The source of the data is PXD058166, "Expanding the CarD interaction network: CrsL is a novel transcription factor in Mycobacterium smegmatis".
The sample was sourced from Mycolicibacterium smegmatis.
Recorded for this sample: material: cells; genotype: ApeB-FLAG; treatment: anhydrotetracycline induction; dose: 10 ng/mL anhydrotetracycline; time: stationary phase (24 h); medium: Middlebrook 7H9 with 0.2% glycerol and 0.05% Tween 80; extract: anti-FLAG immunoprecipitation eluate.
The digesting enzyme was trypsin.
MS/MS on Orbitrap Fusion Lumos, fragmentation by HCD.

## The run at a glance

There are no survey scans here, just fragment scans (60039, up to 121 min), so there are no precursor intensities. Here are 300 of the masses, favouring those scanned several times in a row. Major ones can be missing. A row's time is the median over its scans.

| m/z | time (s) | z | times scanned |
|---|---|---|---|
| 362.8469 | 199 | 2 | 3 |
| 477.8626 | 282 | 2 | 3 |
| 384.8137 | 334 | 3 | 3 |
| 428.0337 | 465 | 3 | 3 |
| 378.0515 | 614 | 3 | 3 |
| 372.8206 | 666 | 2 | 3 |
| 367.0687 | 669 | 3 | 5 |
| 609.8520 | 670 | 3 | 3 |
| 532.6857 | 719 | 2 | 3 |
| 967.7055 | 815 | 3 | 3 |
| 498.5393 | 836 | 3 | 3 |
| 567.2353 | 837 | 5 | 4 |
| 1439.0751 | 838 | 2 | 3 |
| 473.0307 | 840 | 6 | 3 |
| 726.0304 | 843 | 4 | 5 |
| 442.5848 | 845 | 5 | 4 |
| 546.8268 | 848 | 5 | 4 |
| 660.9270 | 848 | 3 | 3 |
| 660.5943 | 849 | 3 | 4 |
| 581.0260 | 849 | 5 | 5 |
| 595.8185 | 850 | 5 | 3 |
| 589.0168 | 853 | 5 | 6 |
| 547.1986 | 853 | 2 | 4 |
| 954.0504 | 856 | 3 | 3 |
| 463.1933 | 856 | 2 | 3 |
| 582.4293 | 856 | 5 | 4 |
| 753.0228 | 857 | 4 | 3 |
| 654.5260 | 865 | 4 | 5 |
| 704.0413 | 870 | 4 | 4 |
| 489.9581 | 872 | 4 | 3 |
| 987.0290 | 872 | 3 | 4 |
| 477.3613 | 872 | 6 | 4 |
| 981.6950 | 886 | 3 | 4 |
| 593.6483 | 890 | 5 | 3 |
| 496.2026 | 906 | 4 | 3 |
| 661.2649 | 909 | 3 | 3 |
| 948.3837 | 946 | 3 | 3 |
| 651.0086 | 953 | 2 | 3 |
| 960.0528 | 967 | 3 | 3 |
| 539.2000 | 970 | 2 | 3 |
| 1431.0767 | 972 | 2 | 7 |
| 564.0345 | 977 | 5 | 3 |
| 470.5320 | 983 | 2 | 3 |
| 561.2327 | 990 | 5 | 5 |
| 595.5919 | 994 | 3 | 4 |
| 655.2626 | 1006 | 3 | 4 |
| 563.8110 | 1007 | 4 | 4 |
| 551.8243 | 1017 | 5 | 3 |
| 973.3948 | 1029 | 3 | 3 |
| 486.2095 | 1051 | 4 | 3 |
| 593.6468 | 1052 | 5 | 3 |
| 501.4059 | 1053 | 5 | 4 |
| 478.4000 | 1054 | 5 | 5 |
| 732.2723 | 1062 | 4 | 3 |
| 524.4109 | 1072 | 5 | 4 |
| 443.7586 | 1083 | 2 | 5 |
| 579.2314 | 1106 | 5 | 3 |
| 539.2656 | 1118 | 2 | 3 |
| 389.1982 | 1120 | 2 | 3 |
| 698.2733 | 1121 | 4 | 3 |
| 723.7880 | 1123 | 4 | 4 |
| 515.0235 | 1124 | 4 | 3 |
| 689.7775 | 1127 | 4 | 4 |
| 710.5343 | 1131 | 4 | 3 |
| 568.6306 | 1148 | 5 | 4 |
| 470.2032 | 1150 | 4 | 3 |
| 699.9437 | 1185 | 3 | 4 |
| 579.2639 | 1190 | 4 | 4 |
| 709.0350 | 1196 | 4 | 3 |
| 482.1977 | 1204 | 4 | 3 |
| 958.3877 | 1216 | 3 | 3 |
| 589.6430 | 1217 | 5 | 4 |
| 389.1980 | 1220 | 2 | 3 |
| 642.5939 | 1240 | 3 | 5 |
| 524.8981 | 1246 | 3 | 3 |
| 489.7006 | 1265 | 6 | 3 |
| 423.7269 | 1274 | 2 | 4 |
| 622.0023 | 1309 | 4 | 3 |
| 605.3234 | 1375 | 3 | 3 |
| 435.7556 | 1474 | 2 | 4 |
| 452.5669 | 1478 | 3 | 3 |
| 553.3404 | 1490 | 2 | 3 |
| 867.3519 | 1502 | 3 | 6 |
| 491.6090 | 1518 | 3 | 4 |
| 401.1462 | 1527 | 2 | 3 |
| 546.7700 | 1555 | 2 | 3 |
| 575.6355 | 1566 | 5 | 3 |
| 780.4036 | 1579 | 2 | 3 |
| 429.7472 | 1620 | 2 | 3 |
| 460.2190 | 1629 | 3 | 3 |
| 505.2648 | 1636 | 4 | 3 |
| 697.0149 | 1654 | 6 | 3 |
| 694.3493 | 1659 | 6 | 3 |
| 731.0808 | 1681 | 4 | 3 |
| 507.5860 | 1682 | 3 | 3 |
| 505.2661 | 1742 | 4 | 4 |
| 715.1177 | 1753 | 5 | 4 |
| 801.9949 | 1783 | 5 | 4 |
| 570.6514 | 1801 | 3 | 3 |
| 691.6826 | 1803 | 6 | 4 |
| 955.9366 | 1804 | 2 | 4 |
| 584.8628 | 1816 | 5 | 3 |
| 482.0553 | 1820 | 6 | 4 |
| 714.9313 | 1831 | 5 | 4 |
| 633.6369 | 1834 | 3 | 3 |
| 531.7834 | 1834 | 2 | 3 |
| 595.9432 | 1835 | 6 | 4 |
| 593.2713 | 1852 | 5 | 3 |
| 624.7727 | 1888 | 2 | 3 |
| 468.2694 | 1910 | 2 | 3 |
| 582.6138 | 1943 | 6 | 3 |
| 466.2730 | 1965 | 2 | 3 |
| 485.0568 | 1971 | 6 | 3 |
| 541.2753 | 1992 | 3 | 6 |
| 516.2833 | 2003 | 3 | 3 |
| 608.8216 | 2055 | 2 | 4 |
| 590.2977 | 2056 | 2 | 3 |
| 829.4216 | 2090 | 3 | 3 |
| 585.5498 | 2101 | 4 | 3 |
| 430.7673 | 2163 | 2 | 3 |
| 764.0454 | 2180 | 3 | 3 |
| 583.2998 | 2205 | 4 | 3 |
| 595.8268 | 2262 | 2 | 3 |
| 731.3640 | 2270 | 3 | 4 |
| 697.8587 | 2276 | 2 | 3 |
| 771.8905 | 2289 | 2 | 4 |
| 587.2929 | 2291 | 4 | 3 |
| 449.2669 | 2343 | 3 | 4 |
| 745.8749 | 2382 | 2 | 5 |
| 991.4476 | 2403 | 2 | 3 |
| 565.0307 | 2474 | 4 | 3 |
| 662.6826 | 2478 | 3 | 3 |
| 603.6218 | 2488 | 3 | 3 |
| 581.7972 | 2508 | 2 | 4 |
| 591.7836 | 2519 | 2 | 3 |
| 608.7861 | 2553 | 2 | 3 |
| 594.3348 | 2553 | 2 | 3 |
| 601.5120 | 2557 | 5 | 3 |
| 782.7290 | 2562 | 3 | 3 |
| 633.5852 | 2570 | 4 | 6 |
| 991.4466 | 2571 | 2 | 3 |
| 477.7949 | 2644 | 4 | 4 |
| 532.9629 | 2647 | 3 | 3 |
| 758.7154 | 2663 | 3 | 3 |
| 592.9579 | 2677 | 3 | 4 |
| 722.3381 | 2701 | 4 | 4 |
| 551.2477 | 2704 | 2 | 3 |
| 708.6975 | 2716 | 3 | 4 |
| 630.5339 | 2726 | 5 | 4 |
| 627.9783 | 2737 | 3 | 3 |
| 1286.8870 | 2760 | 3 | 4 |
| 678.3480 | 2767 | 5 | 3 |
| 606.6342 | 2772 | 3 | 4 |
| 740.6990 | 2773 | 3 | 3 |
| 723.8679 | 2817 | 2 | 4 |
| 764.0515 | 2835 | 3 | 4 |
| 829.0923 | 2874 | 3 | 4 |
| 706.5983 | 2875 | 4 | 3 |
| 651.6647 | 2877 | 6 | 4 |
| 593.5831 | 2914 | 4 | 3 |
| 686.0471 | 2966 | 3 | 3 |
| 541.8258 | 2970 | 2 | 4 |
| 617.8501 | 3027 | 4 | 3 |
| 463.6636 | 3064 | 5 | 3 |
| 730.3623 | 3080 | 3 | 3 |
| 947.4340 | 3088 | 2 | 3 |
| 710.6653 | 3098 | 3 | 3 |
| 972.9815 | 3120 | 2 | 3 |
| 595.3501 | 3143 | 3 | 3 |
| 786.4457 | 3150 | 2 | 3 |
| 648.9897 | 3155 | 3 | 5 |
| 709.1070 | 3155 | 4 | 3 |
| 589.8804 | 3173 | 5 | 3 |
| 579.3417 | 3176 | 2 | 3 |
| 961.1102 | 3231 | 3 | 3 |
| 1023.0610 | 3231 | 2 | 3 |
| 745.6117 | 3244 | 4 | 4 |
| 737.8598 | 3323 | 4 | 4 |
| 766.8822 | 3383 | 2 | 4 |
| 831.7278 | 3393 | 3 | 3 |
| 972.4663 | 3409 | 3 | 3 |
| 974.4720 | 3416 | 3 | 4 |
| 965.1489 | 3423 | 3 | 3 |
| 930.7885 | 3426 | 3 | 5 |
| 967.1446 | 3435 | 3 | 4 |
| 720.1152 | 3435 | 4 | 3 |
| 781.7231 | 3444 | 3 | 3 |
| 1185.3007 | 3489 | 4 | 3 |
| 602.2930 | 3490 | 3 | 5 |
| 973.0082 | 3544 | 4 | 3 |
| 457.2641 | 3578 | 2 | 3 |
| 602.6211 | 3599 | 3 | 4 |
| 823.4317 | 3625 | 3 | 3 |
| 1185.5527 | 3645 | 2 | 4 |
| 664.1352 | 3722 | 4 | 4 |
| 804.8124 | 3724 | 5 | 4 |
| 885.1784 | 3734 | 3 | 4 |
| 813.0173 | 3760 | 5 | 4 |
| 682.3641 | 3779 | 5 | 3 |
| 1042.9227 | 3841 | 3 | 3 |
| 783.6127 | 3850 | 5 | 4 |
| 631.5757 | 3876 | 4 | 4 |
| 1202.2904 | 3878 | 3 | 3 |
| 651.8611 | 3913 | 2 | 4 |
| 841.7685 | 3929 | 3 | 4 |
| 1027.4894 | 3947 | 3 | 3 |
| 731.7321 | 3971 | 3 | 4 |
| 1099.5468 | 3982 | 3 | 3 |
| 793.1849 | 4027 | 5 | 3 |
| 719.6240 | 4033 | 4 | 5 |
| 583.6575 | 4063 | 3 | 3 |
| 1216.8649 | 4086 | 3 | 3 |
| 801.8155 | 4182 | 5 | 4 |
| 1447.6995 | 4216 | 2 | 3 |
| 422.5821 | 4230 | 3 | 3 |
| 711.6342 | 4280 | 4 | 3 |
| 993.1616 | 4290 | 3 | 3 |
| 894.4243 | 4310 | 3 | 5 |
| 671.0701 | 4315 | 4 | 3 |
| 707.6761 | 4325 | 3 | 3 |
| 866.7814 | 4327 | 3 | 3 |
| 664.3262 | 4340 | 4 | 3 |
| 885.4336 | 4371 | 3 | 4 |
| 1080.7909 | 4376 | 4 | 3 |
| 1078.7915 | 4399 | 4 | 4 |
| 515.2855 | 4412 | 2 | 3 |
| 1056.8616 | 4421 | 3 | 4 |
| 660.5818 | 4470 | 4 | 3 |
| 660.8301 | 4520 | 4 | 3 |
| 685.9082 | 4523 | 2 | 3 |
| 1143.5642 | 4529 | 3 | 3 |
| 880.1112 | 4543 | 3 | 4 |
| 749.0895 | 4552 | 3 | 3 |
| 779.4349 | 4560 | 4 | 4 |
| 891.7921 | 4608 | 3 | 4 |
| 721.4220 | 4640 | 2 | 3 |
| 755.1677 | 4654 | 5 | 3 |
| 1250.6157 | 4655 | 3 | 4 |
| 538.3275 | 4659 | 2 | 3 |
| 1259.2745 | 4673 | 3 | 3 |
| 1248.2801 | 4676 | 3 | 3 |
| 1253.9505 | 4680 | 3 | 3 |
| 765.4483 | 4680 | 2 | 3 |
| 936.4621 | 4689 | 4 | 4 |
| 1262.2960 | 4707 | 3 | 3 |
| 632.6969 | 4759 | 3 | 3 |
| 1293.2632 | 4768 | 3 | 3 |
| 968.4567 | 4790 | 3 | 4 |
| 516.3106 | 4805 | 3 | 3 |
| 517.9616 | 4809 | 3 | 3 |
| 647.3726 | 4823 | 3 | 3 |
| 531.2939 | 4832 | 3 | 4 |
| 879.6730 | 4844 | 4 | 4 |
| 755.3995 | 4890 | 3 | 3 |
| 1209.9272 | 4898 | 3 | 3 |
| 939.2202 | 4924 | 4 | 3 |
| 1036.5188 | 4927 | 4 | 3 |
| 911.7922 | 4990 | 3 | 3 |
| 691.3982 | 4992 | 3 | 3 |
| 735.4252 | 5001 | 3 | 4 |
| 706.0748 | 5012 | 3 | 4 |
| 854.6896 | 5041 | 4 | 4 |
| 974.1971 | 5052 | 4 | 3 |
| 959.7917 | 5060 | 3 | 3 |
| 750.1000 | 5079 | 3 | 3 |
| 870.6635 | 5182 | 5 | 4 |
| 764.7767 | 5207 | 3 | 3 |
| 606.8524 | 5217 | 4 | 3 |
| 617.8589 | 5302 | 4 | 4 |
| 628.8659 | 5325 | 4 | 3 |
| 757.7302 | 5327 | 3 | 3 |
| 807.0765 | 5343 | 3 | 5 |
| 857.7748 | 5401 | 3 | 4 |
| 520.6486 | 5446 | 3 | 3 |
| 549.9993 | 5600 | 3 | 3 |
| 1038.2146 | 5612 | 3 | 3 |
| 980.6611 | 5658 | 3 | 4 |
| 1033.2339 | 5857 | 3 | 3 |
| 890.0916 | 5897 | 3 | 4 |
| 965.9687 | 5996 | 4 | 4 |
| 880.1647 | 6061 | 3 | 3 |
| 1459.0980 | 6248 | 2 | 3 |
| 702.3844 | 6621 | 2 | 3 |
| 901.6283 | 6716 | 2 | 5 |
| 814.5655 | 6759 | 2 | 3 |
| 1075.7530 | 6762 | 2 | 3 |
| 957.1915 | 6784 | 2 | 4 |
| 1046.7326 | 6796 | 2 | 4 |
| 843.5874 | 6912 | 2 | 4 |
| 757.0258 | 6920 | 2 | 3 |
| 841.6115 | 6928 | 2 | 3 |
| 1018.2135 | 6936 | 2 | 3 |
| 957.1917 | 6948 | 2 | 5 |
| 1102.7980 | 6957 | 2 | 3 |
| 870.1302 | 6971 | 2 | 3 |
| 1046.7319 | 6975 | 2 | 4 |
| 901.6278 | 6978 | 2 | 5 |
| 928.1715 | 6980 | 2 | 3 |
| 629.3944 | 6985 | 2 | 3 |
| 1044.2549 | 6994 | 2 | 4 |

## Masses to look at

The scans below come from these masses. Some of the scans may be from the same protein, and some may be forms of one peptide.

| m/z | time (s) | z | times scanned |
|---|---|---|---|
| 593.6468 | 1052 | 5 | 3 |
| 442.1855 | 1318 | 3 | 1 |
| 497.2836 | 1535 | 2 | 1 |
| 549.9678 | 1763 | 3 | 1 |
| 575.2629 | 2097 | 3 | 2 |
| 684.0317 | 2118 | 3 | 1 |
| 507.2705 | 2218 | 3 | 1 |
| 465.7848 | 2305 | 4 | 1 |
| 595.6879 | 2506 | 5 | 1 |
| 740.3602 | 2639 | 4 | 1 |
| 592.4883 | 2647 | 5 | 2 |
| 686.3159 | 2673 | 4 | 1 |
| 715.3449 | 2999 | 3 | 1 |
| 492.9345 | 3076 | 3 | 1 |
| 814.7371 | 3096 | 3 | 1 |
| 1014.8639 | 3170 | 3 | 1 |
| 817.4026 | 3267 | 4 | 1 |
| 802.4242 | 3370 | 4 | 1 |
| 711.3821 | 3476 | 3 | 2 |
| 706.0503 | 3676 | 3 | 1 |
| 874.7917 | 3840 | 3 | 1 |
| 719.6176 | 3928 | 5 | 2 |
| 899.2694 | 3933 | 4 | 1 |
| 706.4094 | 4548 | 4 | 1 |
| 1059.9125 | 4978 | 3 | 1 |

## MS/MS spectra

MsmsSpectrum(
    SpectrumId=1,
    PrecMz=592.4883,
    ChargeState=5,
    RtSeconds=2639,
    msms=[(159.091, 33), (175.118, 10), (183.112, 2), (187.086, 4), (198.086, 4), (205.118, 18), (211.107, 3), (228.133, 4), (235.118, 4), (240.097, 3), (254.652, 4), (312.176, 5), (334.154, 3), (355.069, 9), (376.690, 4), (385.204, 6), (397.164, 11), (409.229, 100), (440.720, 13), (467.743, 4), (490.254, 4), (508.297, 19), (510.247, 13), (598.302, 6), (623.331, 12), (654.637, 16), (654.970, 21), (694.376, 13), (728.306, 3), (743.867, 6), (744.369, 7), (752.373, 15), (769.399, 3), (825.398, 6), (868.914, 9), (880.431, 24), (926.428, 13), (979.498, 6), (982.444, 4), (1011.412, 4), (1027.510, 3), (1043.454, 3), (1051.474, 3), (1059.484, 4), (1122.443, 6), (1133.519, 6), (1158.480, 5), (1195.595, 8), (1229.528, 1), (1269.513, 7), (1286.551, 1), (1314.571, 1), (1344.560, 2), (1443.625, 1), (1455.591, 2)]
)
Peak identities: 159.091 -> immonium W | 175.118 -> y1 | 205.118 -> y3^2+ | 228.133 -> int(QV) | 235.118 -> int(PH) | 254.652 -> y4^2+ | 312.176 -> y2 | 334.154 -> int(FW) | 376.690 -> b6^2+ | 397.164 -> b3 | 409.229 -> y3 | 440.720 -> b7^2+ | 490.254 -> b8^2+ | 508.297 -> y4 | 510.247 -> b4 | 598.302 -> y10^2+ | 623.331 -> b5 | 694.376 -> y5 | 743.867 -> y13^2+ | 744.369 -> y13^2+ iso1 | 752.373 -> b6 | 825.398 -> y14^2+ | 868.914 -> y15^2+ | 880.431 -> b7 | 926.428 -> y16^2+ | 979.498 -> b8 | 1027.510 -> y8 | 1059.484 -> b19^2+ | 1195.595 -> y10
Proposed peptides: {"MQHLLEQVQDSYGPHPAGEFWVPHR": "secure, 99%"}
Protein: Acyltransferase family protein (MSMEG_6409, A0R634)

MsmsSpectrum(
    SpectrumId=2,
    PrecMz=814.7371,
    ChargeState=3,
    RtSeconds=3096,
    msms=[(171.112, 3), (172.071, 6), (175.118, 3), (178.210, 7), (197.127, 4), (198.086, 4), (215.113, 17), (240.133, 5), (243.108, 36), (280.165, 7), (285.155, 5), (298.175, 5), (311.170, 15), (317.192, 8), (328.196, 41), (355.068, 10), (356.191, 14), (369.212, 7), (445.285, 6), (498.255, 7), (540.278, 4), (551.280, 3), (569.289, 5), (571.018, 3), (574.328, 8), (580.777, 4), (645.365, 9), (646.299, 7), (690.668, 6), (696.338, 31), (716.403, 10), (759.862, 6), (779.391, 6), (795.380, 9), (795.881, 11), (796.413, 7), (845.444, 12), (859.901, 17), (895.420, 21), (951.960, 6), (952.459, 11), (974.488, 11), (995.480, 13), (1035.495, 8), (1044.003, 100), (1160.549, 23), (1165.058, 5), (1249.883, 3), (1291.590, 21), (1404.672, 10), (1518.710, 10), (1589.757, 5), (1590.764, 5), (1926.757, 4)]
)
Peak identities: 171.112 -> b2 | 172.071 -> int(GGG) | 175.118 -> y1 | 243.108 -> int(GGGA) | 280.165 -> int(PSL-18) | 285.155 -> b4 | 298.175 -> int(PSL) | 317.192 -> y3 | 328.196 -> a5 | 356.191 -> b5 | 369.212 -> int(APSL) | 445.285 -> y4 | 498.255 -> int(PSLAE) | 540.278 -> b7 | 569.289 -> int(PSLAEA) | 574.328 -> y5 | 580.777 -> y11^2+ | 645.365 -> y6 | 646.299 -> y12^2+ | 716.403 -> y7 | 759.862 -> y14^2+ | 795.380 -> y15^2+ | 795.881 -> y15^2+ iso1 | 845.444 -> y8 | 859.901 -> y16^2+ | 895.420 -> y17^2+ | 951.960 -> y18^2+ | 952.459 -> y18^2+ iso1 | 974.488 -> y9 | 995.480 -> y19^2+ | 1035.495 -> y20-17^2+ | 1044.003 -> y20^2+ | 1160.549 -> y11 | 1165.058 -> y24^2+ | 1291.590 -> y12 | 1404.672 -> y13 | 1518.710 -> y14 | 1589.757 -> y15 | 1590.764 -> y15 iso1
Proposed peptides: {"LGGGAPSLAEANLMDAEEAAEKAAR": "secure, 99%"}
Protein: Acyltransferase family protein (MSMEG_6409, A0R634)

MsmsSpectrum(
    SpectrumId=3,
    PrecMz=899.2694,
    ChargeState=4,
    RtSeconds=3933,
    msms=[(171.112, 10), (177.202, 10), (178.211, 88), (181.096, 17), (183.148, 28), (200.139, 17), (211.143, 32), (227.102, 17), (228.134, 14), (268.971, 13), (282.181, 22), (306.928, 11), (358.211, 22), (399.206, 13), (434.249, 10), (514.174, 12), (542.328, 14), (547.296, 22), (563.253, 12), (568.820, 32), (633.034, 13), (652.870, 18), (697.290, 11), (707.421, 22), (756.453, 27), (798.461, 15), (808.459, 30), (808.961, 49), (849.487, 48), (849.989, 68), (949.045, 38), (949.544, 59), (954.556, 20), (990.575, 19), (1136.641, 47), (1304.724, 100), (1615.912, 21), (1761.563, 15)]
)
Peak identities: 171.112 -> int(AV) | 183.148 -> int(PI-28) | 200.139 -> a2 | 211.143 -> int(PI) | 227.102 -> int(EP) | 228.134 -> b2 | 282.181 -> int(PIA) | 358.211 -> int(PIF) | 399.206 -> y3 | 547.296 -> b4 | 568.820 -> y10^2+ | 633.034 -> y18^3+ | 652.870 -> y12^2+ | 756.453 -> b13^2+ | 808.459 -> y15^2+ | 808.961 -> y15^2+ iso1 | 849.487 -> b15^2+ | 849.989 -> b15^2+ iso1 | 949.045 -> y18^2+ | 949.544 -> y18^2+ iso1 | 954.556 -> b17^2+ | 1136.641 -> y10 | 1304.724 -> y12 | 1615.912 -> y15
Proposed peptides: {"NLYRPKVPIFIAVGEPIAPTLPAPELTALLHSR": "probable, 90%"}
Protein: Acyltransferase family protein (MSMEG_6409, A0R634)

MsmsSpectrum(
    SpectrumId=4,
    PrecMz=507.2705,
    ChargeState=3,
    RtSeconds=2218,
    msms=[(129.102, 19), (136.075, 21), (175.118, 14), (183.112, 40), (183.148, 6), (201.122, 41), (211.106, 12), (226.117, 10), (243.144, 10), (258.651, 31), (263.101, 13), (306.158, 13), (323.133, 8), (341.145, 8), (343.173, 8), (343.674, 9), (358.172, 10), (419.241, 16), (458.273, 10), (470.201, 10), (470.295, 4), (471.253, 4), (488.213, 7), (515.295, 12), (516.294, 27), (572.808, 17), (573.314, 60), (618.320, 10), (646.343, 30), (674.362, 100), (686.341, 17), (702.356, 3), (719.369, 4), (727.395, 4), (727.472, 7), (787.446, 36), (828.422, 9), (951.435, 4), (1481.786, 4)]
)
Peak identities: 175.118 -> y1 | 201.122 -> a2 | 211.106 -> b2-18 | 243.144 -> int(NK) | 258.651 -> y4^2+ | 263.101 -> int(FD) | 306.158 -> y2 | 358.172 -> b3-18 | 419.241 -> y3 | 458.273 -> y8^2+ | 471.253 -> int(DNKI) | 515.295 -> y9^2+ | 516.294 -> y4 | 572.808 -> y10^2+ | 573.314 -> y5 | 646.343 -> y11^2+ | 674.362 -> y6 | 787.446 -> y7 | 828.422 -> b7-18
Proposed peptides: {"EVFDNKITGPIMR": "secure, 99%"}
Protein: Acyltransferase family protein (MSMEG_6409, A0R634)

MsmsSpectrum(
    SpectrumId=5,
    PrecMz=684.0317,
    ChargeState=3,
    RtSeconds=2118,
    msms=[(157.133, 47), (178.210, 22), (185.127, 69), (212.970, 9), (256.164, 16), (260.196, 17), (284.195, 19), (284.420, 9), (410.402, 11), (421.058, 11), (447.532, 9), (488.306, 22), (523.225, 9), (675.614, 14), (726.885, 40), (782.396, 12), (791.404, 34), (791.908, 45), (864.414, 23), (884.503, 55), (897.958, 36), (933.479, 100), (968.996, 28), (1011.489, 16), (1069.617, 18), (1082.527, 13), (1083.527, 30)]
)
Peak identities: 157.133 -> a2 | 185.127 -> b2 | 256.164 -> b3 | 260.196 -> y2 | 488.306 -> y4 | 726.885 -> y15^2+ | 782.396 -> y16-18^2+ | 791.404 -> y16^2+ | 791.908 -> y16^2+ iso1 | 884.503 -> y8 | 897.958 -> y19^2+ | 933.479 -> y20^2+ | 968.996 -> y21^2+ | 1069.617 -> y10
Proposed peptides: {"IAAGGVEGGGPDGKPALDVELK": "probable, 90%"}
Protein: Peptidyl-prolyl cis-trans isomerase (MSMEG_2974, A0QWK5)

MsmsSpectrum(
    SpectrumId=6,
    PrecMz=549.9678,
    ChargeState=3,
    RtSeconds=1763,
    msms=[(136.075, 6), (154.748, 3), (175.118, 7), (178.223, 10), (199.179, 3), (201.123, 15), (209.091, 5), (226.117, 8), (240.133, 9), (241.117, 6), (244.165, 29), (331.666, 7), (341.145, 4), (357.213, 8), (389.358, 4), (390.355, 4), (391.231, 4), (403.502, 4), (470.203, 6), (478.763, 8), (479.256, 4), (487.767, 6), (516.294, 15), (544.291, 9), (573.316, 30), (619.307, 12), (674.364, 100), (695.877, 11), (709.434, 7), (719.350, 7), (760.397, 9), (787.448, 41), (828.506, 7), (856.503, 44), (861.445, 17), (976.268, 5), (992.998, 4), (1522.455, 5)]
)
Relative to scan 4, the neutral mass is about 128.09 Da heavier. Recurring here: scan 4's y1, y4, y5, y6 and y7.
Peak identities: 175.118 -> y1 | 240.133 -> b2-18 | 241.117 -> b2-17 | 357.213 -> b3 | 478.763 -> b8-18^2+ | 479.256 -> b8-17^2+ | 487.767 -> b8^2+ | 516.294 -> y4 | 544.291 -> prec-17^3+ | 573.316 -> y5 | 619.307 -> b5 | 674.364 -> y6 | 695.877 -> y12^2+ | 760.397 -> y13^2+ | 787.448 -> y7 | 861.445 -> b7
Proposed peptides: {"KEVFDNKITGPIMR": "secure, 99%"}
Protein: Acyltransferase family protein (MSMEG_6409, A0R634)

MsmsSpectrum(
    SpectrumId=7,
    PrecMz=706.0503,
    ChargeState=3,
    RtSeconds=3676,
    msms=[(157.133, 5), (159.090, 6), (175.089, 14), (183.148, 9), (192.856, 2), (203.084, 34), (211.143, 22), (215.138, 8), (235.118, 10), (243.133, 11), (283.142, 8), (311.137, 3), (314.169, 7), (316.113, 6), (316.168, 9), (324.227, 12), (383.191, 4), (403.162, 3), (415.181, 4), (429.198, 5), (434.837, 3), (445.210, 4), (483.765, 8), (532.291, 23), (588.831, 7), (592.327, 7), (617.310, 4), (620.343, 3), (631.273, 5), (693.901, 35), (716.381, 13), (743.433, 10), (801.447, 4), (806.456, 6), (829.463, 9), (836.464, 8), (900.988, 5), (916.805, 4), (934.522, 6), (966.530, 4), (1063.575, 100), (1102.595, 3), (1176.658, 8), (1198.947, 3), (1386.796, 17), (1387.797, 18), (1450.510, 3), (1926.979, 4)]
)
Peak identities: 159.090 -> immonium W | 175.089 -> a2 | 183.148 -> int(PI-28) | 203.084 -> b2 | 211.143 -> int(PI) | 215.138 -> int(IE-28) | 235.118 -> int(PH) | 243.133 -> int(IE) | 314.169 -> int(AIE) | 316.113 -> int(EAD) | 316.168 -> b3 | 324.227 -> int(PII) | 383.191 -> int(ADVP) | 415.181 -> int(EADV) | 429.198 -> int(IEAD) | 445.210 -> b4 | 483.765 -> y8^2+ | 532.291 -> y9^2+ | 588.831 -> y10^2+ | 617.310 -> y5 | 631.273 -> b6 | 693.901 -> y12^2+ | 716.381 -> y6 | 743.433 -> y13^2+ | 829.463 -> y7 | 836.464 -> y15^2+ | 900.988 -> y16^2+ | 966.530 -> y8 | 1063.575 -> y9 | 1176.658 -> y10 | 1386.796 -> y12 | 1387.797 -> y12 iso1
Proposed peptides: {"MAIEADVPIIPHIVWGAQR": "secure, 99%"}
Protein: Acyltransferase family protein (MSMEG_6409, A0R634)

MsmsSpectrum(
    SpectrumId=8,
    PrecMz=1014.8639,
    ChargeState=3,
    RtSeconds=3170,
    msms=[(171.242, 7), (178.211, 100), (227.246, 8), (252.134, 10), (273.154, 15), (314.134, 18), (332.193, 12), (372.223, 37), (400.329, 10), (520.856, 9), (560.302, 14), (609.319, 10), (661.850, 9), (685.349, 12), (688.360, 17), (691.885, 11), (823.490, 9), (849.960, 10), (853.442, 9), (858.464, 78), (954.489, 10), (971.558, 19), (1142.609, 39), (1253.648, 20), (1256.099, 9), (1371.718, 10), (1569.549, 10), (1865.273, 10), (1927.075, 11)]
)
Peak identities: 273.154 -> b3 | 314.134 -> int(PTD) | 332.193 -> y3 | 372.223 -> b4 | 560.302 -> y5 | 661.850 -> b14-18^2+ | 685.349 -> b7 | 688.360 -> y6 | 853.442 -> b9 | 858.464 -> y8 | 954.489 -> b10 | 1142.609 -> y11 | 1253.648 -> y12-17 | 1371.718 -> y13
Proposed peptides: {"SGKVPTDPATISVSMVTTQGNIGLQLDNAK": "probable, 90%"}
Protein: Peptidyl-prolyl cis-trans isomerase (MSMEG_2974, A0QWK5)

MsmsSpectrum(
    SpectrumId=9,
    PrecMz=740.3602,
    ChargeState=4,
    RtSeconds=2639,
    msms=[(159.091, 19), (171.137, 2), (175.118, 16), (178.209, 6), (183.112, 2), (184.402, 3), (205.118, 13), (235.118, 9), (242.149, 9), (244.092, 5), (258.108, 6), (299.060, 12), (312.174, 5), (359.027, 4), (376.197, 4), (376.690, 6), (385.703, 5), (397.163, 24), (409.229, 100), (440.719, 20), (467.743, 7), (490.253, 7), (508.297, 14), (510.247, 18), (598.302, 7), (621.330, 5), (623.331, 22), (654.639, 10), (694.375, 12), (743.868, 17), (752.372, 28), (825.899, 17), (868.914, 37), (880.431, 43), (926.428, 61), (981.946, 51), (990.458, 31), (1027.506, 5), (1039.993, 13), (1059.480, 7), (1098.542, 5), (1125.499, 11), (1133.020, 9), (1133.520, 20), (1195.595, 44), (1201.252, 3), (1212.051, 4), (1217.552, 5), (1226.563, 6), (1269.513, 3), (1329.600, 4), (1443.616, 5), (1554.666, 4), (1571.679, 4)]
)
Same neutral mass as scan 1, at another charge and at about the same time. The peaks in common include that scan's y4, y5, y8, y10, y10^2+, y13^2+, y15^2+ and y16^2+.
Peak identities: 159.091 -> immonium W | 175.118 -> y1 | 205.118 -> y3^2+ | 235.118 -> int(PH) | 244.092 -> int(QD) | 258.108 -> int(EQ) | 312.174 -> y2 | 376.690 -> b6^2+ | 397.163 -> b3 | 409.229 -> y3 | 440.719 -> b7^2+ | 490.253 -> b8^2+ | 508.297 -> y4 | 510.247 -> b4 | 598.302 -> y10^2+ | 623.331 -> b5 | 694.375 -> y5 | 743.868 -> y13^2+ | 752.372 -> b6 | 868.914 -> y15^2+ | 880.431 -> b7 | 926.428 -> y16^2+ | 981.946 -> y17-17^2+ | 990.458 -> y17^2+ | 1027.506 -> y8 | 1039.993 -> y18^2+ | 1059.480 -> b19^2+ | 1098.542 -> y9 | 1133.020 -> b20^2+ | 1133.520 -> b20^2+ iso1 | 1195.595 -> y10 | 1217.552 -> b21-17^2+
Proposed peptides: {"MQHLLEQVQDSYGPHPAGEFWVPHR": "secure, 99%"}
Protein: Acyltransferase family protein (MSMEG_6409, A0R634)

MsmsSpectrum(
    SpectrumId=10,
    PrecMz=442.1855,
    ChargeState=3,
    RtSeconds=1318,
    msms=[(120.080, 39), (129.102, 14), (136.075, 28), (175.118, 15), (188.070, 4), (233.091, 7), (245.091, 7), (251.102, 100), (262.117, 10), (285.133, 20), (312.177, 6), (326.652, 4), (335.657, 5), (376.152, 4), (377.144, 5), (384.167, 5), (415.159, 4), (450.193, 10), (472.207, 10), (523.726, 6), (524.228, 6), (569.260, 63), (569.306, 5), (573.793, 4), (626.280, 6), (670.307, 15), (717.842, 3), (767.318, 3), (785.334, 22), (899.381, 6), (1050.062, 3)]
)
Peak identities: 120.080 -> immonium F | 136.075 -> immonium Y | 175.118 -> y1 | 251.102 -> a2 | 262.117 -> int(FN) | 285.133 -> y4^2+ | 312.177 -> y2 | 326.652 -> y5-18^2+ | 335.657 -> y5^2+ | 377.144 -> int(FND) | 384.167 -> y6-18^2+ | 450.193 -> y7^2+ | 472.207 -> y3 | 523.726 -> y8^2+ | 524.228 -> y8^2+ iso1 | 569.260 -> y4 | 670.307 -> y5 | 767.318 -> y6-18 | 785.334 -> y6 | 899.381 -> y7
Proposed peptides: {"DYFNDTPC[+57.0215]HR": "secure, 99%"}
Protein: Peptidyl-prolyl cis-trans isomerase (MSMEG_2974, A0QWK5)

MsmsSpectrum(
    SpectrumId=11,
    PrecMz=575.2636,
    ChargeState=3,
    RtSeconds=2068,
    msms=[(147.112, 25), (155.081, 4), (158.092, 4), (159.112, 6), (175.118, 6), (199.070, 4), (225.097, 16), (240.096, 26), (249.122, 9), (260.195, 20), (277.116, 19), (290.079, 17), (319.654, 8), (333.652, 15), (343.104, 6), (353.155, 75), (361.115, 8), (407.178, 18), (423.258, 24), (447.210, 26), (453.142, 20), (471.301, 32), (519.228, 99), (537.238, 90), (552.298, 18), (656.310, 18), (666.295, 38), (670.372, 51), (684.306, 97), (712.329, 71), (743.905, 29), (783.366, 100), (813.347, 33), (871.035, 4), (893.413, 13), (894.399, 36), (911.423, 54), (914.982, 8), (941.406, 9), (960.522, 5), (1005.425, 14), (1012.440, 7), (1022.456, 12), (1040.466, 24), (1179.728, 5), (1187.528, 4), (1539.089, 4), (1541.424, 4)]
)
Peak identities: 147.112 -> y1 | 225.097 -> b2 | 249.122 -> int(FE-28) | 260.195 -> y2 | 277.116 -> int(FE) | 290.079 -> int(C[+57.0215]E) | 333.652 -> b7-18^2+ | 343.104 -> int(AC[+57.0215]E-18) | 353.155 -> b4 | 361.115 -> int(AC[+57.0215]E) | 407.178 -> b8^2+ | 423.258 -> y3 | 447.210 -> y7-18^2+ | 453.142 -> int(C[+57.0215]EY) | 519.228 -> b6-18 | 537.238 -> b6 | 552.298 -> y4 | 656.310 -> a7 | 666.295 -> b7-18 | 684.306 -> b7 | 712.329 -> y5 | 783.366 -> y6 | 813.347 -> b8 | 893.413 -> y7-18 | 894.399 -> y7-17 | 911.423 -> y7 | 941.406 -> b9 | 1012.440 -> b10 | 1022.456 -> y8-18 | 1040.466 -> y8 | 1187.528 -> y9
Proposed peptides: {"HSGAPSFEQAC[+57.0215]EYLK": "secure, 99%"}
Protein: Acyltransferase family protein (MSMEG_6409, A0R634)

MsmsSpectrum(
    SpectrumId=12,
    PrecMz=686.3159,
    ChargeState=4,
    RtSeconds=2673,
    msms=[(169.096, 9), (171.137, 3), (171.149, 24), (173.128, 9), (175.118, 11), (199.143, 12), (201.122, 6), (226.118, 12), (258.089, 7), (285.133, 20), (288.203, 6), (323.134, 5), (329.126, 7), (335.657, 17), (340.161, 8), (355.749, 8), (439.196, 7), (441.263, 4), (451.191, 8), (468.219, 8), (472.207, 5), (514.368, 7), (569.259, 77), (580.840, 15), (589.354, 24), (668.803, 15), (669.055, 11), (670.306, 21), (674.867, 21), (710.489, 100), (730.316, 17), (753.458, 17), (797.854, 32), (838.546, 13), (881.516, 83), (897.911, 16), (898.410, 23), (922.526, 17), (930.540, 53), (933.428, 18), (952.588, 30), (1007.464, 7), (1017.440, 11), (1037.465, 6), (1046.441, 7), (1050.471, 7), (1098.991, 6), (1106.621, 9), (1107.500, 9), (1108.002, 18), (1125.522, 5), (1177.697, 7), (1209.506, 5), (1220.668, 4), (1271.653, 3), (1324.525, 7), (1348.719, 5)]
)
Relative to scan 10, this peptide measures about 1417.70 Da heavier. Recurring here: that scan's y1, y3, y4, y4^2+, y5 and y5^2+.
Peak identities: 169.096 -> b2 | 175.118 -> y1 | 285.133 -> y4^2+ | 329.126 -> b3 | 335.657 -> y5^2+ | 472.207 -> y3 | 569.259 -> y4 | 670.306 -> y5 | 730.316 -> b7 | 797.854 -> y13^2+ | 897.911 -> y15^2+ | 898.410 -> y15^2+ iso1 | 933.428 -> y16^2+ | 1017.440 -> b10-18 | 1046.441 -> y8 | 1050.471 -> y18^2+ | 1098.991 -> y19-17^2+ | 1107.500 -> y19^2+ | 1108.002 -> y19^2+ iso1 | 1209.506 -> y9 | 1324.525 -> y10
Proposed peptides: {"APC[+57.0215]TVNSFASLAAKDYFNDTPC[+57.0215]HR": "secure, 99%"}
Protein: Peptidyl-prolyl cis-trans isomerase (MSMEG_2974, A0QWK5)
Probable second peptide in the scan: VVGIRVEQPQNQPVLLLR/3 at m/z 686.75, with 199.143 -> b2 | 288.203 -> y2 | 514.368 -> y4 | 710.489 -> y6 | 753.458 -> b7 | 838.546 -> y7 | 881.516 -> b8 | 952.588 -> y8 | 1106.621 -> b10 | 1177.697 -> y10 | 1220.668 -> b11 | 1348.719 -> b12

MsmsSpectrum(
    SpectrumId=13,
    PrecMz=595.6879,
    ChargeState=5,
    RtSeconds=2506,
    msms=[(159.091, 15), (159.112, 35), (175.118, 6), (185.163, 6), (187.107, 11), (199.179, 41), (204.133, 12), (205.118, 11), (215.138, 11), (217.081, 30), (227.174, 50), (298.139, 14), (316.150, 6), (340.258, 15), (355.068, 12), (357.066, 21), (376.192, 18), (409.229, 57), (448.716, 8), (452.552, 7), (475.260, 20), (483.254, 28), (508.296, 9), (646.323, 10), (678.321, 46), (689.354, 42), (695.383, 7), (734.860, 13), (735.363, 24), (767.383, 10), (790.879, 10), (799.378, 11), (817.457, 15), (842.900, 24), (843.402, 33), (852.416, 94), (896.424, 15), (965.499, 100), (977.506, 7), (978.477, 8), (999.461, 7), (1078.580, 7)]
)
Compared with scan 9, this peptide measures about 15.99 Da heavier. Shared peaks include that scan's y1, y3, y3^2+ and y4. Shifted by that mass, divided by the ion's charge: that scan's b7 to 896.424, b7^2+ to 448.716.
Peak identities: 159.091 -> immonium W | 175.118 -> y1 | 205.118 -> y3^2+ | 409.229 -> y3 | 448.716 -> b7^2+ | 508.296 -> y4 | 734.860 -> y13-18^2+ | 896.424 -> b7
Proposed peptides: {"M[+15.9949]QHLLEQVQDSYGPHPAGEFWVPHR": "uncertain, 60%", "something else": "uncertain, 40%"}
Protein: Acyltransferase family protein (MSMEG_6409, A0R634), if the peptide is right

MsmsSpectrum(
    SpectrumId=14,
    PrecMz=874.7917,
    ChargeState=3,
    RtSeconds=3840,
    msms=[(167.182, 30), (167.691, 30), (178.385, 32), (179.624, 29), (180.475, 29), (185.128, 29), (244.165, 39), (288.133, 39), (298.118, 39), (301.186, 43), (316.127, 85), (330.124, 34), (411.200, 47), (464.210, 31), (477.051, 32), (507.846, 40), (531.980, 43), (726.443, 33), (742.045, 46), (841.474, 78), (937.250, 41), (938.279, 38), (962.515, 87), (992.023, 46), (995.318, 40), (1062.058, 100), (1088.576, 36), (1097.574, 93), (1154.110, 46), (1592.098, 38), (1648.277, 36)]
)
Peak identities: 185.128 -> int(LA) | 244.165 -> y2 | 288.133 -> a2 | 298.118 -> b2-18 | 301.186 -> y3 | 316.127 -> b2 | 411.200 -> b3-18 | 841.474 -> y8 | 1062.058 -> y20^2+ | 1088.576 -> y21-18^2+ | 1097.574 -> y21^2+ | 1154.110 -> y22^2+
Proposed peptides: {"EWLAAEPFRAPEAAELAELNLGPK": "probable, 90%"}
Protein: Selenocysteine-specific translation elongation factor, SelB (MSMEI_1810, I7FYX6)

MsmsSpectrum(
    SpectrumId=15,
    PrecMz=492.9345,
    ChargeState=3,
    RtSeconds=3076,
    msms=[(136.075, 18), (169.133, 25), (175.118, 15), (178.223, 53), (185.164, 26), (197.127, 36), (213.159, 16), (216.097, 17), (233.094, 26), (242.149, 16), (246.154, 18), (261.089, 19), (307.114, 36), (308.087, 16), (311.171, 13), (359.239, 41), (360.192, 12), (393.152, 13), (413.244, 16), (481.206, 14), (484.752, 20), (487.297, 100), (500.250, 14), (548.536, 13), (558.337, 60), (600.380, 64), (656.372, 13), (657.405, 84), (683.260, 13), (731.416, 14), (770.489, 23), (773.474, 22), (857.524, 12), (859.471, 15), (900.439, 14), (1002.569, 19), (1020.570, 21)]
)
Peak identities: 136.075 -> immonium Y | 175.118 -> y1 | 233.094 -> a2 | 246.154 -> y2 | 261.089 -> b2 | 359.239 -> y3 | 360.192 -> int(PVY) | 487.297 -> y4 | 600.380 -> y5 | 857.524 -> y8 | 1002.569 -> y9-18 | 1020.570 -> y9
Proposed peptides: {"MEPVYGTVIQLAR": "secure, 99%"}
Protein: Acyltransferase family protein (MSMEG_6409, A0R634)

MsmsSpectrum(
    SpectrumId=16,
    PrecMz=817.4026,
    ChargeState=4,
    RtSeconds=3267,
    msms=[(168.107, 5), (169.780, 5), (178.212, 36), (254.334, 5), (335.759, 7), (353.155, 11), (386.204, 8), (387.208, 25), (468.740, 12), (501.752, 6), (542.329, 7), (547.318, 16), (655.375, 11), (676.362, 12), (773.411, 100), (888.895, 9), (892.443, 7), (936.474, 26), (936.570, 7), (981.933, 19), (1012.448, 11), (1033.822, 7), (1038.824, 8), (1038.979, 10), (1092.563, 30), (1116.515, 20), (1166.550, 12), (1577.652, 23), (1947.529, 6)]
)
Peak identities: 353.155 -> b4 | 386.204 -> int(KAGE) | 387.208 -> y7^2+ | 468.740 -> y8^2+ | 547.318 -> y5 | 676.362 -> y6 | 773.411 -> y7 | 888.895 -> b16^2+ | 936.474 -> y8 | 981.933 -> b18^2+ | 1012.448 -> b10 | 1092.563 -> y10 | 1116.515 -> b21^2+ | 1577.652 -> b14
Proposed peptides: {"HSGAPSFEQAC[+57.0215]EYLKAGELVGVYPEATISR": "probable, 90%"}
Protein: Acyltransferase family protein (MSMEG_6409, A0R634)

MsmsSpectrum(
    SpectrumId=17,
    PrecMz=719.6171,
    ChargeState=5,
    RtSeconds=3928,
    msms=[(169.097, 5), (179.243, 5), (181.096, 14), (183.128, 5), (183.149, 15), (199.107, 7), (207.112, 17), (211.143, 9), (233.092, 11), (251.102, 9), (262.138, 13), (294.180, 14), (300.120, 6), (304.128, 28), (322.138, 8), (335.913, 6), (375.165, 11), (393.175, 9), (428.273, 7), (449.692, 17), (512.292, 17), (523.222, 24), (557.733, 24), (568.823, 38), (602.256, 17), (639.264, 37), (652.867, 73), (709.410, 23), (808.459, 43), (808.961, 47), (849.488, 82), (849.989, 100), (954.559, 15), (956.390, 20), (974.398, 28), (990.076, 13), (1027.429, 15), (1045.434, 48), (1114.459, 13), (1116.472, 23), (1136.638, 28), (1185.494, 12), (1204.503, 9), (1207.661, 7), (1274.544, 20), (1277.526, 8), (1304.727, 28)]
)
The same neutral mass as scan 3, in a different charge state and at about the same time. The peaks in common include that scan's b15^2+, b17^2+, y10, y10^2+, y12, y12^2+ and y15^2+.
Peak identities: 512.292 -> y4 | 568.823 -> y10^2+ | 652.867 -> y12^2+ | 709.410 -> y13^2+ | 808.459 -> y15^2+ | 808.961 -> y15^2+ iso1 | 849.488 -> b15^2+ | 849.989 -> b15^2+ iso1 | 954.559 -> b17^2+ | 990.076 -> b18^2+ | 1136.638 -> y10 | 1304.727 -> y12
Proposed peptides: {"NLYRPKVPIFIAVGEPIAPTLPAPELTALLHSR": "probable, 90%"}
Protein: Acyltransferase family protein (MSMEG_6409, A0R634)

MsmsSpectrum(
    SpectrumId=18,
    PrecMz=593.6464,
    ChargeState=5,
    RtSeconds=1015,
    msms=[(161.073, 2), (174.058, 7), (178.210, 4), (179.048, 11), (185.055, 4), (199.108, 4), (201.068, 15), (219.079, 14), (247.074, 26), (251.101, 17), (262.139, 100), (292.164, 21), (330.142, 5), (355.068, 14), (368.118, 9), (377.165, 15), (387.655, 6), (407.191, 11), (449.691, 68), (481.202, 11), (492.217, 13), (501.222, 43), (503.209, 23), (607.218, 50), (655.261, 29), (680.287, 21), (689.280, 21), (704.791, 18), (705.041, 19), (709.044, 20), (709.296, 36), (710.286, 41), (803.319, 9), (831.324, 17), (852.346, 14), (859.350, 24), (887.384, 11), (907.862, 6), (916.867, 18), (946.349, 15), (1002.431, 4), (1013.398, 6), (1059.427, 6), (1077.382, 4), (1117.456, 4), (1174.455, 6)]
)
Peak identities: -
Proposed peptides: not identified

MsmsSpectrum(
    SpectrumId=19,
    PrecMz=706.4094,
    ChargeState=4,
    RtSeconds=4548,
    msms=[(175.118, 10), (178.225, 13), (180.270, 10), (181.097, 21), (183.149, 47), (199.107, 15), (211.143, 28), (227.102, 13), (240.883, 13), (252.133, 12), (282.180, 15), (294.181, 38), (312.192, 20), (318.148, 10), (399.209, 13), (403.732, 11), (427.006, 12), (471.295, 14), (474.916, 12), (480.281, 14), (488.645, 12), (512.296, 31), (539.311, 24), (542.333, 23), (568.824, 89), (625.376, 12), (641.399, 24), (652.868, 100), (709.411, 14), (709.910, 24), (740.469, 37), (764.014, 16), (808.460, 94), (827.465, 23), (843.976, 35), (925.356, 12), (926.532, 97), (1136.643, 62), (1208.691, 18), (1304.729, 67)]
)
Relative to scan 3, this peptide measures about 771.44 Da lighter. Shared peaks include scan 3's y3, y10, y10^2+, y12, y12^2+ and y15^2+.
Peak identities: 175.118 -> y1 | 181.097 -> int(PT-18) | 183.149 -> int(PI-28) | 199.107 -> int(PT) | 211.143 -> int(PI) | 227.102 -> int(EP) | 282.180 -> int(PIA) | 294.181 -> int(PTL-18) | 312.192 -> int(PTL) | 399.209 -> y3 | 471.295 -> int(PIFI) | 480.281 -> int(PIAPT) | 512.296 -> y4 | 539.311 -> y15^3+ | 542.333 -> int(PIFIA) | 568.824 -> y10^2+ | 625.376 -> y5 | 641.399 -> b6 | 652.868 -> y12^2+ | 709.411 -> y13^2+ | 740.469 -> b7 | 808.460 -> y15^2+ | 843.976 -> y16^2+ | 926.532 -> b9 | 1136.643 -> y10 | 1304.729 -> y12
Proposed peptides: {"VPIFIAVGEPIAPTLPAPELTALLHSR": "probable, 90%"}
Protein: Acyltransferase family protein (MSMEG_6409, A0R634)

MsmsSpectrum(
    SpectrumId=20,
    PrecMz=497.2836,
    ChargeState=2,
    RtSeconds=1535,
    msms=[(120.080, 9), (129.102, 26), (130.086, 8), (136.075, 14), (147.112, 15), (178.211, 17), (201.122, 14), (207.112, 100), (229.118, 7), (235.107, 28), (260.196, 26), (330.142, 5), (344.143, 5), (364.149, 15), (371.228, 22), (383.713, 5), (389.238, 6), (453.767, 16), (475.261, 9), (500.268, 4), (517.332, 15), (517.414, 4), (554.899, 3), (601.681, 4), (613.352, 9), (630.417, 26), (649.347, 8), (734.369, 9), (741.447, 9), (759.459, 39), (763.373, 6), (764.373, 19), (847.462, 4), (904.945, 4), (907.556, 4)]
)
Peak identities: 120.080 -> immonium F | 129.102 -> y1-18 | 130.086 -> y1-17 | 147.112 -> y1 | 207.112 -> a2 | 235.107 -> b2 | 260.196 -> y2 | 364.149 -> b3 | 371.228 -> y3-18 | 389.238 -> y3 | 453.767 -> y7^2+ | 500.268 -> int(EIKE) | 517.332 -> y4 | 630.417 -> y5 | 734.369 -> b6 | 741.447 -> y6-18 | 759.459 -> y6
Proposed peptides: {"SFEIKELK": "secure, 99%"}
Protein: Acyltransferase family protein (MSMEG_6409, A0R634)

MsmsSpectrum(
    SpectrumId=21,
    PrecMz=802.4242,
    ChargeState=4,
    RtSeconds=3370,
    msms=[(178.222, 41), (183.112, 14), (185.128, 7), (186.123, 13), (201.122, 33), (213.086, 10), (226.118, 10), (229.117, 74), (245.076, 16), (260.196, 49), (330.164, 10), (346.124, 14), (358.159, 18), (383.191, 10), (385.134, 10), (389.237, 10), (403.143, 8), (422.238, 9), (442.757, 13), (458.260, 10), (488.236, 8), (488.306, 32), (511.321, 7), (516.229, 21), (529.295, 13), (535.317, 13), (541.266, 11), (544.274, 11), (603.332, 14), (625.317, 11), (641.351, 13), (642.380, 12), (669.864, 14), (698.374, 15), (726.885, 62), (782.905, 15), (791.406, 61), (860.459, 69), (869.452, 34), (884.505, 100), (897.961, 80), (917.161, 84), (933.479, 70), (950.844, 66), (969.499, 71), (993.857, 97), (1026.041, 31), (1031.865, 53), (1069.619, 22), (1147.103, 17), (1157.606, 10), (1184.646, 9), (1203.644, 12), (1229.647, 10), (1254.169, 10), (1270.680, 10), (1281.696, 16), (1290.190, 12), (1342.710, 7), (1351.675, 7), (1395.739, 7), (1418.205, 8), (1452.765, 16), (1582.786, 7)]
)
Relative to scan 5, this peptide measures about 1156.59 Da heavier. Shared peaks include that scan's y2, y4, y8, y10, y15^2+, y16^2+, y19^2+ and y20^2+.
Peak identities: 185.128 -> int(LA) | 186.123 -> int(GK) | 201.122 -> a2 | 213.086 -> int(PD) | 229.117 -> b2 | 245.076 -> int(DE) | 260.196 -> y2 | 330.164 -> a3 | 346.124 -> int(DET) | 358.159 -> b3 | 389.237 -> y3 | 403.143 -> int(DETG) | 442.757 -> y8^2+ | 458.260 -> int(TLDK) | 488.236 -> a5 | 488.306 -> y4 | 516.229 -> b5 | 535.317 -> y10^2+ | 603.332 -> y5 | 625.317 -> int(PALDVE) | 641.351 -> y12^2+ | 669.864 -> y13^2+ | 698.374 -> y14^2+ | 726.885 -> y15^2+ | 791.406 -> y16^2+ | 869.452 -> y18^2+ | 884.505 -> y8 | 897.961 -> y19^2+ | 933.479 -> y20^2+ | 1031.865 -> y32^3+ | 1069.619 -> y10 | 1147.103 -> y24^2+ | 1157.606 -> b11 | 1184.646 -> y11 | 1203.644 -> y25^2+ | 1254.169 -> y26^2+ | 1270.680 -> b12 | 1281.696 -> y12 | 1351.675 -> b29-17^2+ | 1395.739 -> y14 | 1452.765 -> y15
Proposed peptides: {"IDETGLATLDKIAAGGVEGGGPDGKPALDVELK": "secure, 99%"}
Protein: Peptidyl-prolyl cis-trans isomerase (MSMEG_2974, A0QWK5)

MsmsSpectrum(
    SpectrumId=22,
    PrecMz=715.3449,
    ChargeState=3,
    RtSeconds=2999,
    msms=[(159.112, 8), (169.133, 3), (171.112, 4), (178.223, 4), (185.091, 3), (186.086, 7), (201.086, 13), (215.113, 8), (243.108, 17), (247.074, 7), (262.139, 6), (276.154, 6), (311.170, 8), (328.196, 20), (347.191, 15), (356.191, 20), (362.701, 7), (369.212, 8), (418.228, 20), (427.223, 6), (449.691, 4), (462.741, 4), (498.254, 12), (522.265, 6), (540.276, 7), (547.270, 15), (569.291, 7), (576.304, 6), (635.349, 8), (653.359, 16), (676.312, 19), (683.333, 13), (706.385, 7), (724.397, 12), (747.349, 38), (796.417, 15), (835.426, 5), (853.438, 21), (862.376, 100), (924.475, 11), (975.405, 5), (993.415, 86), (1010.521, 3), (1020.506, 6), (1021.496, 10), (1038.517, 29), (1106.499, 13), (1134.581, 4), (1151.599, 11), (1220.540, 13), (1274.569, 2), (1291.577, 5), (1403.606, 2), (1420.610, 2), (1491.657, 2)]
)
Compared with scan 2, the neutral mass is about 298.18 Da lighter. Shared peaks include that scan's b2, b5 and b7. Moved by the same mass: that scan's y5 to 276.154 (y2 here), y6 to 347.191 (y3 here), y7 to 418.228 (y4 here), y8 to 547.270 (y5 here), y9 to 676.312 (y6 here).
Peak identities: 171.112 -> b2 | 185.091 -> int(PS) | 186.086 -> int(AN) | 201.086 -> int(AE) | 243.108 -> int(GGGA) | 247.074 -> int(MD) | 276.154 -> y2 | 328.196 -> a5 | 347.191 -> y3 | 356.191 -> b5 | 369.212 -> int(APSL) | 418.228 -> y4 | 498.254 -> int(PSLAE) | 522.265 -> b7-18 | 540.276 -> b7 | 547.270 -> y5 | 569.291 -> int(PSLAEA) | 635.349 -> b8-18 | 653.359 -> b8 | 676.312 -> y6 | 706.385 -> b9-18 | 724.397 -> b9 | 747.349 -> y7 | 835.426 -> b10-18 | 853.438 -> b10 | 862.376 -> y8 | 924.475 -> b11 | 975.405 -> y9-18 | 993.415 -> y9 | 1010.521 -> a12 | 1020.506 -> b12-18 | 1021.496 -> b12-17 | 1038.517 -> b12 | 1106.499 -> y10 | 1134.581 -> b13-17 | 1151.599 -> b13 | 1220.540 -> y11 | 1291.577 -> y12 | 1403.606 -> y13-17 | 1420.610 -> y13 | 1491.657 -> y14
Proposed peptides: {"LGGGAPSLAEANLMDAEEAAEK": "secure, 99%"}
Protein: Acyltransferase family protein (MSMEG_6409, A0R634)

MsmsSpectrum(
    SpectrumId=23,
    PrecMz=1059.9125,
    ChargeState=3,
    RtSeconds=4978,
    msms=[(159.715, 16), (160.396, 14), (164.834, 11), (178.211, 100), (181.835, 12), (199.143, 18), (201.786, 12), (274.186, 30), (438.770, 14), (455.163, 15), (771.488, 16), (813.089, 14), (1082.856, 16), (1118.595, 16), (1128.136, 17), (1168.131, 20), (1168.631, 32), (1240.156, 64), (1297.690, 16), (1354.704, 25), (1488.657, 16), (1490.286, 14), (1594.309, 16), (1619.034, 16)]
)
Peak identities: 199.143 -> b2 | 274.186 -> y2 | 1118.595 -> y21^2+ | 1168.131 -> y22^2+ | 1168.631 -> y22^2+ iso1 | 1240.156 -> y24^2+ | 1297.690 -> y12
Proposed peptides: {"VVLGTDLGSVQAELVALVDRLPAPATDSDVR selected as M+1": "uncertain, 60%", "something else": "uncertain, 40%"}
Protein: Selenocysteine-specific translation elongation factor, SelB (MSMEI_1810, I7FYX6), if the peptide is right

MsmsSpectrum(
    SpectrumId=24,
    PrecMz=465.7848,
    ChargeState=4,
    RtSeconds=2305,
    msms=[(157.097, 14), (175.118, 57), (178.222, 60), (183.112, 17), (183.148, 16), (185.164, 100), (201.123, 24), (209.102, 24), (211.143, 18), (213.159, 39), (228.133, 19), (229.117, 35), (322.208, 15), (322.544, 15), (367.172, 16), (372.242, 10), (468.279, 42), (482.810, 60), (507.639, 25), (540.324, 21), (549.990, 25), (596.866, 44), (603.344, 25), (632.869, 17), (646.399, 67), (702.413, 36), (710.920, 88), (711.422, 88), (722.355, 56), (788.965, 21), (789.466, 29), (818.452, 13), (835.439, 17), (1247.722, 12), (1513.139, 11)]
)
Peak identities: 157.097 -> int(GV) | 175.118 -> y1 | 183.148 -> int(PL-28) | 185.164 -> a2 | 201.123 -> int(VE-28) | 211.143 -> int(PL) | 213.159 -> b2 | 228.133 -> int(VAG) | 229.117 -> int(VE) | 322.208 -> y8^3+ | 322.544 -> y8^3+ iso1 | 482.810 -> y8^2+ | 540.324 -> y9^2+ | 549.990 -> y15^3+ | 596.866 -> y10^2+ | 646.399 -> y11^2+ | 702.413 -> y12-17^2+ | 710.920 -> y12^2+ | 711.422 -> y12^2+ iso1 | 788.965 -> y14^2+ | 789.466 -> y14^2+ iso1
Proposed peptides: {"IVAGVEVLDVRPAPLRR": "secure, 99%"}
Protein: Selenocysteine-specific translation elongation factor, SelB (MSMEI_1810, I7FYX6)

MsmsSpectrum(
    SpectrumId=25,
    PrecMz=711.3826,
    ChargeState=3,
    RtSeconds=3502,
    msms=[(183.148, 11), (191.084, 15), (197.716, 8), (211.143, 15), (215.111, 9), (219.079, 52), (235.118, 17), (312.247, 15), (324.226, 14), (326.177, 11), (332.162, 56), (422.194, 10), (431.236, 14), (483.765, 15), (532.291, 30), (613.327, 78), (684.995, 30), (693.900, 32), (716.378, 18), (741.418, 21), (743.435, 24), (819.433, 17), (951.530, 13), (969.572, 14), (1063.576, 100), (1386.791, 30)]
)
Against scan 7, the neutral mass is about 16.00 Da heavier. The peaks in common include scan 7's y6, y8^2+, y9, y9^2+, y12, y12^2+ and y13^2+. Moved by the same mass: that scan's b2 to 219.079, b3 to 332.162.
Peak identities: 183.148 -> int(PI-28) | 191.084 -> a2 | 211.143 -> int(PI) | 219.079 -> b2 | 235.118 -> int(PH) | 324.226 -> int(PII) | 332.162 -> b3 | 431.236 -> y4 | 483.765 -> y8^2+ | 532.291 -> y9^2+ | 693.900 -> y12^2+ | 716.378 -> y6 | 743.435 -> y13^2+ | 1063.576 -> y9 | 1386.791 -> y12
Proposed peptides: {"M[+15.9949]AIEADVPIIPHIVWGAQR": "probable, 90%"}
Protein: Acyltransferase family protein (MSMEG_6409, A0R634)

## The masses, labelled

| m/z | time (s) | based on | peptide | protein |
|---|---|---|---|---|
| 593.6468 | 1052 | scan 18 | unknown | - |
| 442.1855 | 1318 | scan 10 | DYFNDTPC[+57.0215]HR | Peptidyl-prolyl cis-trans isomerase (A0QWK5) |
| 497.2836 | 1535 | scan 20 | SFEIKELK | Acyltransferase family protein (A0R634) |
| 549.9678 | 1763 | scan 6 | KEVFDNKITGPIMR | Acyltransferase family protein (A0R634) |
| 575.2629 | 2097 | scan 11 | HSGAPSFEQAC[+57.0215]EYLK | Acyltransferase family protein (A0R634) |
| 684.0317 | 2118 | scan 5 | IAAGGVEGGGPDGKPALDVELK | Peptidyl-prolyl cis-trans isomerase (A0QWK5) |
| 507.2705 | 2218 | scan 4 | EVFDNKITGPIMR | Acyltransferase family protein (A0R634) |
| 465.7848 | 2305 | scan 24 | IVAGVEVLDVRPAPLRR | Selenocysteine-specific translation elongation factor, SelB (I7FYX6) |
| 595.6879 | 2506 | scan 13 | M[+15.9949]QHLLEQVQDSYGPHPAGEFWVPHR (uncertain) | Acyltransferase family protein (A0R634), if the peptide is right |
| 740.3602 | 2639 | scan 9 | MQHLLEQVQDSYGPHPAGEFWVPHR | Acyltransferase family protein (A0R634) |
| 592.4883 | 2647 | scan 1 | MQHLLEQVQDSYGPHPAGEFWVPHR | Acyltransferase family protein (A0R634) |
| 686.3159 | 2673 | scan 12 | APC[+57.0215]TVNSFASLAAKDYFNDTPC[+57.0215]HR | Peptidyl-prolyl cis-trans isomerase (A0QWK5) |
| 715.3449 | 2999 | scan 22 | LGGGAPSLAEANLMDAEEAAEK | Acyltransferase family protein (A0R634) |
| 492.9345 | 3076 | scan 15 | MEPVYGTVIQLAR | Acyltransferase family protein (A0R634) |
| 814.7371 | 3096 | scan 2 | LGGGAPSLAEANLMDAEEAAEKAAR | Acyltransferase family protein (A0R634) |
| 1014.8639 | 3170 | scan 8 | SGKVPTDPATISVSMVTTQGNIGLQLDNAK | Peptidyl-prolyl cis-trans isomerase (A0QWK5) |
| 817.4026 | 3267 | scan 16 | HSGAPSFEQAC[+57.0215]EYLKAGELVGVYPEATISR | Acyltransferase family protein (A0R634) |
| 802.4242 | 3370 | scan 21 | IDETGLATLDKIAAGGVEGGGPDGKPALDVELK | Peptidyl-prolyl cis-trans isomerase (A0QWK5) |
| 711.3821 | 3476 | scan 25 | M[+15.9949]AIEADVPIIPHIVWGAQR | Acyltransferase family protein (A0R634) |
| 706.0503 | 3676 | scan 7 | MAIEADVPIIPHIVWGAQR | Acyltransferase family protein (A0R634) |
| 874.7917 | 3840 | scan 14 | EWLAAEPFRAPEAAELAELNLGPK | Selenocysteine-specific translation elongation factor, SelB (I7FYX6) |
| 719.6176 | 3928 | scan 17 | NLYRPKVPIFIAVGEPIAPTLPAPELTALLHSR | Acyltransferase family protein (A0R634) |
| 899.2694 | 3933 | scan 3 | NLYRPKVPIFIAVGEPIAPTLPAPELTALLHSR | Acyltransferase family protein (A0R634) |
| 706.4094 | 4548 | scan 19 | VPIFIAVGEPIAPTLPAPELTALLHSR | Acyltransferase family protein (A0R634) |
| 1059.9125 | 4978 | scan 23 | VVLGTDLGSVQAELVALVDRLPAPATDSDVR selected as M+1 (uncertain) | Selenocysteine-specific translation elongation factor, SelB (I7FYX6), if the peptide is right |

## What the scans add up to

- Scans 1, 2, 3, 4, 6, 7, 9, 11, 15, 16, 17, 19, 20, 22 and 25: 12 peptides of Acyltransferase family protein (MSMEG_6409, A0R634). These scans cover residues 1-13, 71-84, 94-131, 137-155 and 164-246 of its 263 residues. Scan 13 may belong here too.
- Scans 5, 8, 10, 12 and 21: 5 peptides of Peptidyl-prolyl cis-trans isomerase (MSMEG_2974, A0QWK5). These scans cover residues 111-164 and 250-282 of its 287 residues.
- Scans 14 and 24: 2 peptides of Selenocysteine-specific translation elongation factor, SelB (MSMEI_1810, I7FYX6). These scans cover residues 315-331 and 457-480 of its 570 residues. Scan 23 may belong here too.